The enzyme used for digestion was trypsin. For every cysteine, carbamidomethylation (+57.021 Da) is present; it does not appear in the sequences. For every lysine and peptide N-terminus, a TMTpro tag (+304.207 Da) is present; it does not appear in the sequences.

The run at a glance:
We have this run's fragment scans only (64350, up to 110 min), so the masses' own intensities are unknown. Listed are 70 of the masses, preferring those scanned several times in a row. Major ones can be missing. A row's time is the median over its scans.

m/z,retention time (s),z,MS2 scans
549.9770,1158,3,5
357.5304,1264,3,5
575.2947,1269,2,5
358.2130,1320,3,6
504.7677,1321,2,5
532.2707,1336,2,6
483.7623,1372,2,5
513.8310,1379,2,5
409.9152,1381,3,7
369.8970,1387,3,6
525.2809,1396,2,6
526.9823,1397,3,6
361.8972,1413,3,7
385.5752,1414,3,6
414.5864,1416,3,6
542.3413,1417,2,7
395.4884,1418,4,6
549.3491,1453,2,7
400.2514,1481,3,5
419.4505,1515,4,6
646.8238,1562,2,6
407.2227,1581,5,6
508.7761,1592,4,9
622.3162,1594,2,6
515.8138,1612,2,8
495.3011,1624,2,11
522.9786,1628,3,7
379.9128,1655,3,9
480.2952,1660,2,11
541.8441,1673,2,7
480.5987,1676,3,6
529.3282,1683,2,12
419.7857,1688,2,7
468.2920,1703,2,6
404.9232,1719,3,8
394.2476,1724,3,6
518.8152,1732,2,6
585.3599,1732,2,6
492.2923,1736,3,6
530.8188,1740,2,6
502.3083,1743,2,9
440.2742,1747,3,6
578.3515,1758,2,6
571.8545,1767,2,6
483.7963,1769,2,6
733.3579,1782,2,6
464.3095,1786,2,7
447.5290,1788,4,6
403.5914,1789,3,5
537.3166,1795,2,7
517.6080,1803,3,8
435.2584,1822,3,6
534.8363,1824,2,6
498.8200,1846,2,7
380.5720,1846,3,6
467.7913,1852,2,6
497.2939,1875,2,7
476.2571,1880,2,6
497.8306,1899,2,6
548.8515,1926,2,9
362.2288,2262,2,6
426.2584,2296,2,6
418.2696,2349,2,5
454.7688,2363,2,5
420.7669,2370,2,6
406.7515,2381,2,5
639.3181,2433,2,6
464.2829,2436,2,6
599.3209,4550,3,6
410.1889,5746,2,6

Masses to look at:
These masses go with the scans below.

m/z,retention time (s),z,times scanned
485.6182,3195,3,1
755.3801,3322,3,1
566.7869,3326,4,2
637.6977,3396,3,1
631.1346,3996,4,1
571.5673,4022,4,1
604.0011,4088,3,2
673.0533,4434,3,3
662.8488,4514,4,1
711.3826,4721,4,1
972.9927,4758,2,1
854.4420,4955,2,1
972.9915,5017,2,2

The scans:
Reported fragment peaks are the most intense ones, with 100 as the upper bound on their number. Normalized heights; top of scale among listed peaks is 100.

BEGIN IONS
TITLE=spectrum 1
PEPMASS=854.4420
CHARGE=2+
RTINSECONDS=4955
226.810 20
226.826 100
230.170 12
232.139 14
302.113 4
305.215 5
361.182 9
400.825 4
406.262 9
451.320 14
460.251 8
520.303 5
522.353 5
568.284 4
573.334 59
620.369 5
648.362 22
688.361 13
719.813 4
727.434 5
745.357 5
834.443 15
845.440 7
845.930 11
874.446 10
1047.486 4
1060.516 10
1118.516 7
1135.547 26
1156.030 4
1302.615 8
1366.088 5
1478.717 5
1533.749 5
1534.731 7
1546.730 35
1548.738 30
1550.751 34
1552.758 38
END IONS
Proposed sequence: TNQWWDIVEGR
How sure: 0.99
Fragment matches:
- 232.139: y_2+
- 302.113: int(WD)
- 305.215: whole tag
- 361.182: y_3+
- 406.262: b_1+
- 460.251: y_4+
- 520.303: b_2+
- 573.334: y_5+
- 620.369: a_3+
- 648.362: b_3+
- 688.361: y_6+
- 834.443: b_4+
- 845.440: p-H2O++
- 845.930: p-NH3++
- 874.446: y_7+
- 1060.516: y_8+
- 1118.516: b_6-NH3+
- 1135.547: b_6+
- 1302.615: y_10+
- 1533.749: b_10+

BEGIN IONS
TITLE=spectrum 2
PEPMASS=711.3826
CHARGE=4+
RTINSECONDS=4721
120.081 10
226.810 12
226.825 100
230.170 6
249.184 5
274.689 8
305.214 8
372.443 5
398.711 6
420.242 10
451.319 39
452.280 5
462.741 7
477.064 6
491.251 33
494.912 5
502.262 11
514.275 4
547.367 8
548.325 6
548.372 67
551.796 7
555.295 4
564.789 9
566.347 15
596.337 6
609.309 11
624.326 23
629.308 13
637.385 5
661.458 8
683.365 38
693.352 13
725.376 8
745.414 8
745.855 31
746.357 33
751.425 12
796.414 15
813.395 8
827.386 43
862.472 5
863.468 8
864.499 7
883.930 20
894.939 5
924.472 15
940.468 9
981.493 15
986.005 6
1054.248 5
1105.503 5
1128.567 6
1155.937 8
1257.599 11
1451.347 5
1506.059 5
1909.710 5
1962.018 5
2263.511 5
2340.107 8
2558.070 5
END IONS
Proposed sequence: AEYTPHVDTGDYIIVLNADK
How sure: 0.99
Fragment matches:
- 305.214: whole tag
- 451.319: y_1+
- 502.262: b_6++
- 551.796: b_7++
- 566.347: y_2+
- 609.309: b_8++
- 637.385: y_3+
- 745.855: b_11++
- 746.357: b_11++ isotope
- 751.425: y_4+
- 827.386: b_12++
- 864.499: y_5+
- 883.930: b_13++
- 940.468: b_14++

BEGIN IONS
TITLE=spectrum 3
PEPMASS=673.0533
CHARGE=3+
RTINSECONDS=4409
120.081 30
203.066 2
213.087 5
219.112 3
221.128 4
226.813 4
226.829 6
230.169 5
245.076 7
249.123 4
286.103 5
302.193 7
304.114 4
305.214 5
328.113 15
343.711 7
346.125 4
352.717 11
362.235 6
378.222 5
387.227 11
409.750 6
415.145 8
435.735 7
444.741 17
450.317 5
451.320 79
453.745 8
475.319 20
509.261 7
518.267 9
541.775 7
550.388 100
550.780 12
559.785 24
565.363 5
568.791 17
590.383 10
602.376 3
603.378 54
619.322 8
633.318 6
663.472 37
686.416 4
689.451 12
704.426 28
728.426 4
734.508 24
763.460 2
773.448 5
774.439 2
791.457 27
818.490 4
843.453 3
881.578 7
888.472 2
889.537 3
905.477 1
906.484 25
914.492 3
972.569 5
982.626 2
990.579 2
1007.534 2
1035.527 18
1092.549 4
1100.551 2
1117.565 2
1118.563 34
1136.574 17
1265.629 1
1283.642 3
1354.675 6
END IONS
Proposed sequence: GLQTSDETFAIVK
How sure: 0.99
Fragment matches:
- 120.081: Imm-F
- 203.066: int(SD)
- 219.112: int(FA)
- 221.128: int(TF-CO)
- 245.076: int(DE)
- 249.123: int(TF)
- 286.103: int(TSD-H2O)
- 304.114: int(TSD)
- 305.214: whole tag
- 328.113: int(DET-H2O)
- 346.125: int(DET)
- 362.235: b_1+
- 451.320: y_1+
- 475.319: b_2+
- 550.388: y_2+
- 603.378: b_3+
- 663.472: y_3+
- 686.416: b_4-H2O+
- 704.426: b_4+
- 734.508: y_4+
- 763.460: a_5+
- 773.448: b_5-H2O+
- 791.457: b_5+
- 881.578: y_5+
- 888.472: b_6-H2O+
- 906.484: b_6+
- 982.626: y_6+
- 1007.534: a_7+
- 1035.527: b_7+
- 1118.563: b_8-H2O+
- 1136.574: b_8+
- 1265.629: b_9-H2O+
- 1283.642: b_9+
- 1354.675: b_10+
Likely also present: TIAVEATLADYNK/3 at m/z 673.05, with y_2+ 565.363, b_3+ 590.383, b_4+ 689.451, y_3+ 728.426, b_5+ 818.490, y_4+ 843.453, b_6+ 889.537, y_5+ 914.492, b_7+ 990.579

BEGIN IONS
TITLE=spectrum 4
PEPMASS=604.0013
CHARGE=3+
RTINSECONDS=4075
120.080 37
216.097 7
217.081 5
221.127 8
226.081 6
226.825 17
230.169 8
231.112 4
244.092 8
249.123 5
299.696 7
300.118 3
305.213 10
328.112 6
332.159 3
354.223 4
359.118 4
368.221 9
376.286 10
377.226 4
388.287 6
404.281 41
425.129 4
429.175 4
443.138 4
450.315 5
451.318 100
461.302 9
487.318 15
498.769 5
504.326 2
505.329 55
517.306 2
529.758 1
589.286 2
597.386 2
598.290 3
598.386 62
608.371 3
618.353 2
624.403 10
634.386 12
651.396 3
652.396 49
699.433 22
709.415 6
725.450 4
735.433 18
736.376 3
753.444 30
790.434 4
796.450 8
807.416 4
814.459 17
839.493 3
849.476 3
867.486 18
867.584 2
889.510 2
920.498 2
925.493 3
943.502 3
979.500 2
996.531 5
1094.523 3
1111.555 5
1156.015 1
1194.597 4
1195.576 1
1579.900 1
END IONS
Proposed sequence: VTFTNEDTFK
How sure: 0.99
Fragment matches:
- 120.080: Imm-F
- 216.097: int(TN)
- 217.081: int(DT)
- 221.127: int(TF-CO)
- 226.081: int(NE-H2O)
- 231.112: int(TF-H2O)
- 244.092: int(NE)
- 249.123: int(TF)
- 299.696: y_2++
- 305.213: whole tag
- 359.118: int(NED)
- 376.286: a_1+
- 404.281: b_1+
- 451.318: y_1+
- 487.318: b_2-H2O+
- 505.329: b_2+
- 598.386: y_2+
- 624.403: a_3+
- 634.386: b_3-H2O+
- 652.396: b_3+
- 699.433: y_3+
- 725.450: a_4+
- 735.433: b_4-H2O+
- 753.444: b_4+
- 796.450: y_4-H2O+
- 814.459: y_4+
- 839.493: a_5+
- 849.476: b_5-H2O+
- 867.486: b_5+
- 925.493: y_5-H2O+
- 943.502: y_5+
- 979.500: b_6-NH3+
- 996.531: b_6+
- 1094.523: b_7-NH3+
- 1111.555: b_7+
- 1194.597: b_8-H2O+
- 1195.576: b_8-NH3+

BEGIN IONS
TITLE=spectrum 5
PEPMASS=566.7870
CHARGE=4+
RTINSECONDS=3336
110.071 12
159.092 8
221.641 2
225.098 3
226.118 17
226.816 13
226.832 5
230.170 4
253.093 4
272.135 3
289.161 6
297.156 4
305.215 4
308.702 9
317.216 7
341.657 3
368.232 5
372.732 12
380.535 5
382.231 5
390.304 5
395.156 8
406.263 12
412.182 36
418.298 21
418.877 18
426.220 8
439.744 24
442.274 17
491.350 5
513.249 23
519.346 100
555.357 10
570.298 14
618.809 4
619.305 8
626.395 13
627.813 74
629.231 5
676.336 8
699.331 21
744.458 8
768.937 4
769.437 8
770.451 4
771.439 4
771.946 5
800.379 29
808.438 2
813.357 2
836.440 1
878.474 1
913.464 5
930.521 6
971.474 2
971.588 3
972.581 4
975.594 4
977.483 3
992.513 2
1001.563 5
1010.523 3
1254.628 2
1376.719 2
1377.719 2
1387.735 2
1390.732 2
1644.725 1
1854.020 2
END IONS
Proposed sequence: HIAHDFNDPLTWSHNR
How sure: 0.99
Fragment matches:
- 110.071: Imm-H
- 159.092: Imm-W
- 221.641: b_1++
- 225.098: int(SH)
- 253.093: int(HD)
- 272.135: y_2-NH3+
- 289.161: y_2+
- 305.215: whole tag
- 341.657: y_5-NH3++
- 380.535: b_7+++
- 382.231: b_4++
- 418.877: b_8+++
- 426.220: y_3+
- 439.744: b_5++
- 442.274: b_1+
- 513.249: y_4+
- 555.357: b_2+
- 570.298: b_7++
- 618.809: b_8-H2O++
- 619.305: b_8-NH3++
- 626.395: b_3+
- 627.813: b_8++
- 676.336: b_9++
- 699.331: y_5+
- 800.379: y_6+
- 878.474: b_5+
- 913.464: y_7+
- 992.513: y_8-H2O+
- 1010.523: y_8+
- 1254.628: b_8+

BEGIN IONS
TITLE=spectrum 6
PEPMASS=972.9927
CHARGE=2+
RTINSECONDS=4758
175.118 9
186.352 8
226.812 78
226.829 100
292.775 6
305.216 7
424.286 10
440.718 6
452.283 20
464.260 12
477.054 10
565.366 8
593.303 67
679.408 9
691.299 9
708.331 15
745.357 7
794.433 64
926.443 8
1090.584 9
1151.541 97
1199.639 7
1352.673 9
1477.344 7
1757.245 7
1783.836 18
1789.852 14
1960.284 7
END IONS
Proposed sequence: FLNDPQAFN(deam)EAFAR
How sure: 0.99
Fragment matches:
- 175.118: y_1+
- 305.216: whole tag
- 424.286: a_1+
- 452.283: b_1+
- 464.260: y_4+
- 565.366: b_2+
- 593.303: y_5+
- 679.408: b_3+
- 691.299: y_6-NH3+
- 708.331: y_6+
- 794.433: b_4+
- 926.443: y_8+
- 1090.584: b_7+
- 1151.541: y_10+
- 1352.673: b_9+

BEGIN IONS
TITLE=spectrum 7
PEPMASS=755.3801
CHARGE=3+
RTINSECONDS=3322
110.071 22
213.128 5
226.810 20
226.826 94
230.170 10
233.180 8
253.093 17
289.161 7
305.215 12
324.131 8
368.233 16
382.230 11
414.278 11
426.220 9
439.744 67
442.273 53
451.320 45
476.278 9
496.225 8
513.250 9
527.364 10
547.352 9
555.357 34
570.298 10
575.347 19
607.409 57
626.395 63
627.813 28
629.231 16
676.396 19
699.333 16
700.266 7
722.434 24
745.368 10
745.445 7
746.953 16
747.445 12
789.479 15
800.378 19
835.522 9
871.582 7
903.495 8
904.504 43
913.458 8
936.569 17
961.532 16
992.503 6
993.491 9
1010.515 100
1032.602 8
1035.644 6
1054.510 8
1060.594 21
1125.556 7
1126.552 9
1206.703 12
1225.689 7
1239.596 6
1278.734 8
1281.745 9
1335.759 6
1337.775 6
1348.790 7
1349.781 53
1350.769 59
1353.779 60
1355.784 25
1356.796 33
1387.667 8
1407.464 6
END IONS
Same neutral mass as scan 5, in a different charge state and at about the same time. Recurring here: that scan's b_8++, y_2+, y_3+, y_4+, y_5+, y_6+, y_7+ and y_8+.
Proposed sequence: HIAHDFNDPLTWSHNR
How sure: 0.99
Fragment matches:
- 110.071: Imm-H
- 289.161: y_2+
- 305.215: whole tag
- 324.131: int(AHD)
- 382.230: b_4++
- 414.278: a_1+
- 426.220: y_3+
- 439.744: b_5++
- 442.273: b_1+
- 496.225: y_4-NH3+
- 513.250: y_4+
- 527.364: a_2+
- 555.357: b_2+
- 570.298: b_7++
- 626.395: b_3+
- 627.813: b_8++
- 699.333: y_5+
- 745.445: b_4-H2O+
- 800.378: y_6+
- 913.458: y_7+
- 992.503: y_8-H2O+
- 993.491: y_8-NH3+
- 1010.515: y_8+
- 1239.596: y_10+

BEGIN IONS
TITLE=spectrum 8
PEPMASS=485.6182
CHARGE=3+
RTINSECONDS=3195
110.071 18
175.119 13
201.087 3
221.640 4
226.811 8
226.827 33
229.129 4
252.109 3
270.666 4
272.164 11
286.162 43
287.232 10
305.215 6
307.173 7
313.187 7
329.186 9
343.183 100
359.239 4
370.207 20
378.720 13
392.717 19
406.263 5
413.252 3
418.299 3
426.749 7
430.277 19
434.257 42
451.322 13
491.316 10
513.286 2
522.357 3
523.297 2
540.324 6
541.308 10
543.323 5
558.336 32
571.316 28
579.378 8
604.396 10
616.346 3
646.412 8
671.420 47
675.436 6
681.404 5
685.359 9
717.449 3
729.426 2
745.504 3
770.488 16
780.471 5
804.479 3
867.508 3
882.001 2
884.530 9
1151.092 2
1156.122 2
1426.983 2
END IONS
Proposed sequence: EHNVLQAIAR
How sure: 0.99
Fragment matches:
- 110.071: Imm-H
- 175.119: y_1+
- 229.129: y_2-NH3+
- 252.109: int(HN)
- 286.162: b_2++
- 305.215: whole tag
- 313.187: int(LQA)
- 343.183: b_3++
- 359.239: y_3+
- 392.717: b_4++
- 406.263: a_1+
- 413.252: y_4-NH3+
- 430.277: y_4+
- 434.257: b_1+
- 513.286: b_6++
- 541.308: y_5-NH3+
- 543.323: a_2+
- 558.336: y_5+
- 571.316: b_2+
- 671.420: y_6+
- 685.359: b_3+
- 770.488: y_7+
- 867.508: y_8-NH3+
- 884.530: y_8+

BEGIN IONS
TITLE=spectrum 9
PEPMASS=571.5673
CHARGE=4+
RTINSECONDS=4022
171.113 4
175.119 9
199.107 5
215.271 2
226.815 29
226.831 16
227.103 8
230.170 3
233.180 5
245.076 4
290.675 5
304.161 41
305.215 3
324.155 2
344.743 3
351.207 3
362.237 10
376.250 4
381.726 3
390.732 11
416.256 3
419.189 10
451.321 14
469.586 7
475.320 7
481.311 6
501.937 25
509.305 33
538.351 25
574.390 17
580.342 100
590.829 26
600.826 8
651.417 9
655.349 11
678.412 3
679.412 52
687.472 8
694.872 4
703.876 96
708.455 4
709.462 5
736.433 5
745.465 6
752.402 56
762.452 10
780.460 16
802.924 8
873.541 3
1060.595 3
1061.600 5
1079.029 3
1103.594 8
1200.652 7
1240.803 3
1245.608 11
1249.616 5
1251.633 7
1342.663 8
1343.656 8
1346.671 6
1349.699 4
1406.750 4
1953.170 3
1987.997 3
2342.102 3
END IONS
Proposed sequence: GFAVTPPELTKDDER
How sure: 0.99
Fragment matches:
- 171.113: int(AV)
- 175.119: y_1+
- 199.107: int(TP)
- 227.103: int(PE)
- 245.076: int(DE)
- 304.161: y_2+
- 305.215: whole tag
- 324.155: int(PPE)
- 362.237: b_1+
- 419.189: y_3+
- 469.586: y_9+++
- 481.311: a_2+
- 501.937: y_10+++
- 509.305: b_2+
- 580.342: b_3+
- 590.829: y_7++
- 651.417: a_4+
- 655.349: y_8++
- 679.412: b_4+
- 694.872: y_9-H2O++
- 703.876: y_9++
- 752.402: y_10++
- 762.452: b_5-H2O+
- 780.460: b_5+
- 802.924: y_11++
- 1406.750: y_9+
Likely also present: AVVLADEGISK/3 at m/z 570.68, with y_1+ 451.321, b_2+ 475.320, y_2+ 538.351, b_3+ 574.390, b_4+ 687.472, y_4+ 708.455, b_6+ 873.541

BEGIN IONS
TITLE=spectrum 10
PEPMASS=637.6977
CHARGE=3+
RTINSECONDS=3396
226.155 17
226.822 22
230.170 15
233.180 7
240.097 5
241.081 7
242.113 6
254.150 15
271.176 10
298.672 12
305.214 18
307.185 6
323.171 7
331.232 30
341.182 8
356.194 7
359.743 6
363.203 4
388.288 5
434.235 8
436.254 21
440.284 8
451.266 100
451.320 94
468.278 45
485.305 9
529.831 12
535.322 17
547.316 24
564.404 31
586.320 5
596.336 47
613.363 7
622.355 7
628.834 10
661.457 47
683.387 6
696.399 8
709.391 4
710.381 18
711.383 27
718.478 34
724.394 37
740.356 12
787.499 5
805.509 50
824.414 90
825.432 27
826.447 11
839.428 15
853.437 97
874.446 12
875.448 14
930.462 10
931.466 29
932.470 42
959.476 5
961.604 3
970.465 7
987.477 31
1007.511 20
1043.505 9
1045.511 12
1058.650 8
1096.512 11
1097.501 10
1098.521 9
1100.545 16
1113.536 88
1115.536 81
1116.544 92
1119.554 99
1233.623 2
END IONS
Proposed sequence: YQQEPGVSGPLK
How sure: 0.99
Fragment matches:
- 242.113: int(SGP)
- 254.150: int(PGV)
- 305.214: whole tag
- 331.232: y_3++
- 341.182: int(PGVS)
- 359.743: y_4++
- 440.284: a_1+
- 451.320: y_1+
- 468.278: b_1+
- 529.831: y_8++
- 564.404: y_2+
- 596.336: b_2+
- 661.457: y_3+
- 696.399: a_3+
- 718.478: y_4+
- 724.394: b_3+
- 787.499: y_5-H2O+
- 805.509: y_5+
- 853.437: b_4+
- 961.604: y_7+
- 1007.511: b_6+
- 1058.650: y_8+

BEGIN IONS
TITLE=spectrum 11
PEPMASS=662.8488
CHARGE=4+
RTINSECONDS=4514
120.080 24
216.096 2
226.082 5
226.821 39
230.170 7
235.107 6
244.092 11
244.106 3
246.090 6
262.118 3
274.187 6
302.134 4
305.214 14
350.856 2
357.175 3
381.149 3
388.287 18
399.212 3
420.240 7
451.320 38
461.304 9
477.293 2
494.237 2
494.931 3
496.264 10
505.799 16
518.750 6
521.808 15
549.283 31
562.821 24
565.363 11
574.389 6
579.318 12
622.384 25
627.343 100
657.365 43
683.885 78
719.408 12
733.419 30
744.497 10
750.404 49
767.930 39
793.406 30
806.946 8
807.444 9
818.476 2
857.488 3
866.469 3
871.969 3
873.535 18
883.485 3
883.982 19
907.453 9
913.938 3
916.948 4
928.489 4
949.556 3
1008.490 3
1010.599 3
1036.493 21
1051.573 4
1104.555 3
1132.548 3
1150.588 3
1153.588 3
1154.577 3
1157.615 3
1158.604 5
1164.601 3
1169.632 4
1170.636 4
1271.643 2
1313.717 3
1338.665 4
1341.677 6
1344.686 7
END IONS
Proposed sequence: DEIMNEIWGVDKNPSHR
How sure: 0.99
Fragment matches:
- 305.214: whole tag
- 357.175: int(NEI)
- 399.212: y_3+
- 420.240: b_1+
- 496.264: y_4+
- 521.808: y_6++
- 549.283: b_2+
- 579.318: y_7++
- 657.365: y_9++
- 750.404: y_10++
- 793.406: b_4+
- 806.946: y_11++
- 807.444: y_11++ isotope
- 907.453: b_5+
- 928.489: y_13++
- 1036.493: b_6+
- 1132.548: b_7-NH3+
- 1313.717: y_9+
Likely also present: GVLAVEHNELVSVDFNGNK/4 at m/z 663.12, with y_1+ 451.320, b_2+ 461.304, y_2+ 565.363, b_3+ 574.389, y_3+ 622.384, b_5+ 744.497, b_6+ 873.535, b_7+ 1010.599

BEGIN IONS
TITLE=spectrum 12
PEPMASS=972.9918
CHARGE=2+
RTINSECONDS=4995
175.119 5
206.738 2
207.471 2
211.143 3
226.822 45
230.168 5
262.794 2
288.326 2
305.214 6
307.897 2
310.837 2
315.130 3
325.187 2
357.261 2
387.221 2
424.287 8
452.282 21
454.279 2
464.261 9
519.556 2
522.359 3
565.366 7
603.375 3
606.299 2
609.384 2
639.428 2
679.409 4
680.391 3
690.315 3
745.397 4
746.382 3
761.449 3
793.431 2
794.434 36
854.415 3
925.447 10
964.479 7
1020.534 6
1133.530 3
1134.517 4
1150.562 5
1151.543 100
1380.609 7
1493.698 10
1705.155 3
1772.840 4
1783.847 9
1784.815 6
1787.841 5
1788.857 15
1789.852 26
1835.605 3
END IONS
Same precursor as scan 6, but 4 min later. A modification may sit on another residue here, which would move the fragments between the two sites. The peaks in common include scan 6's b_1+, b_2+, b_3+, b_4+, y_1+, y_4+ and y_10+.
Proposed sequence: FLNDPQ(deam)AFNEAFAR
How sure: 0.98
Fragment matches:
- 175.119: y_1+
- 305.214: whole tag
- 315.130: int(NEA)
- 424.287: a_1+
- 452.282: b_1+
- 464.261: y_4+
- 565.366: b_2+
- 679.409: b_3+
- 690.315: y_6-NH3+
- 794.434: b_4+
- 854.415: y_7+
- 925.447: y_8+
- 964.479: p-NH3++
- 1020.534: b_6+
- 1133.530: y_10-H2O+
- 1134.517: y_10-NH3+
- 1151.543: y_10+
- 1380.609: y_12+
- 1493.698: y_13+

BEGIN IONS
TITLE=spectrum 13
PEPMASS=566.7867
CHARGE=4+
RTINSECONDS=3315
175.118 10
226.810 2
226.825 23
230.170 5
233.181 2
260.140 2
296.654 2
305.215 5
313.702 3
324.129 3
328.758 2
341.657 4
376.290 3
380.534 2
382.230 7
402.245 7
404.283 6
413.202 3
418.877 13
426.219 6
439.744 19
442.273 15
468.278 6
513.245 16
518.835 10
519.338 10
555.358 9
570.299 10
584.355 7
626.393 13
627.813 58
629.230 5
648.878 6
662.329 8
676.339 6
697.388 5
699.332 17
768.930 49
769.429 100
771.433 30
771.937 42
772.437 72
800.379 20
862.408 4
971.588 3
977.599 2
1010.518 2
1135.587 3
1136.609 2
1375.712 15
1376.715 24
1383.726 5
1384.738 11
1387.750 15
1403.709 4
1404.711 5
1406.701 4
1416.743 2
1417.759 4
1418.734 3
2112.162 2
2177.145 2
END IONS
Same neutral mass as scan 7, in a different charge state and at about the same time. Shared peaks include that scan's b_4++, b_5++, b_7++, b_8++, y_3+, y_5+, y_6+ and y_8+.
Proposed sequence: HIAHDFNDPLTWSHNR
How sure: 0.99
Fragment matches:
- 175.118: y_1+
- 305.215: whole tag
- 313.702: b_3++
- 324.129: int(AHD)
- 341.657: y_5-NH3++
- 380.534: b_7+++
- 382.230: b_4++
- 418.877: b_8+++
- 426.219: y_3+
- 439.744: b_5++
- 442.273: b_1+
- 555.358: b_2+
- 570.299: b_7++
- 626.393: b_3+
- 627.813: b_8++
- 676.339: b_9++
- 699.332: y_5+
- 800.379: y_6+
- 1010.518: y_8+

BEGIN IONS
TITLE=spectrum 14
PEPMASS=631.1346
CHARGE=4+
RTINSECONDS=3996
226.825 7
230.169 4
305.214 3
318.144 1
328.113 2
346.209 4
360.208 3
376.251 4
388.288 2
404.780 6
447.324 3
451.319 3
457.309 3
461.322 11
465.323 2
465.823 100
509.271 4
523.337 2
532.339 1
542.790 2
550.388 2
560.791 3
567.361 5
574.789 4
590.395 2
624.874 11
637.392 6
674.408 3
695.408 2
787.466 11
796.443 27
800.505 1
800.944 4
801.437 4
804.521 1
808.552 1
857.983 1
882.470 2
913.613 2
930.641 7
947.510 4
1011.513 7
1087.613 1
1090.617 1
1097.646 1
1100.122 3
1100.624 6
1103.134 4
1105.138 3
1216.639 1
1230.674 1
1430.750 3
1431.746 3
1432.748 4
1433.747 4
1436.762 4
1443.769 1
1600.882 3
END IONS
Proposed sequence: AKLPDDVEDPLIKR
How sure: 0.99
Fragment matches:
- 305.214: whole tag
- 328.113: int(PDD)
- 376.251: b_1+
- 404.780: b_2++
- 457.309: y_5-NH3++
- 461.322: b_3++
- 465.823: y_5++
- 523.337: y_6++
- 567.361: b_5++
- 590.395: y_2-NH3+
- 624.874: b_6++
- 637.392: y_8++
- 674.408: b_7++
- 796.443: b_9++
- 800.944: y_11++
- 808.552: b_2+
- 913.613: y_5-NH3+
- 930.641: y_5+
- 1600.882: y_11+

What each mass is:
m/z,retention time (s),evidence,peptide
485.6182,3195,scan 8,EHNVLQAIAR
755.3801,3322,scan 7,HIAHDFNDPLTWSHNR
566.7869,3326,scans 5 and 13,HIAHDFNDPLTWSHNR
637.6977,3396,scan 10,YQQEPGVSGPLK
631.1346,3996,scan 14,AKLPDDVEDPLIKR
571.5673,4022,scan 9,GFAVTPPELTKDDER
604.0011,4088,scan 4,VTFTNEDTFK
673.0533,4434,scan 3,GLQTSDETFAIVK
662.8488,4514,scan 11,DEIMNEIWGVDKNPSHR
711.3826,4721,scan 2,AEYTPHVDTGDYIIVLNADK
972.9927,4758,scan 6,FLNDPQAFN(deam)EAFAR
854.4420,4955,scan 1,TNQWWDIVEGR
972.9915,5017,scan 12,FLNDPQ(deam)AFNEAFAR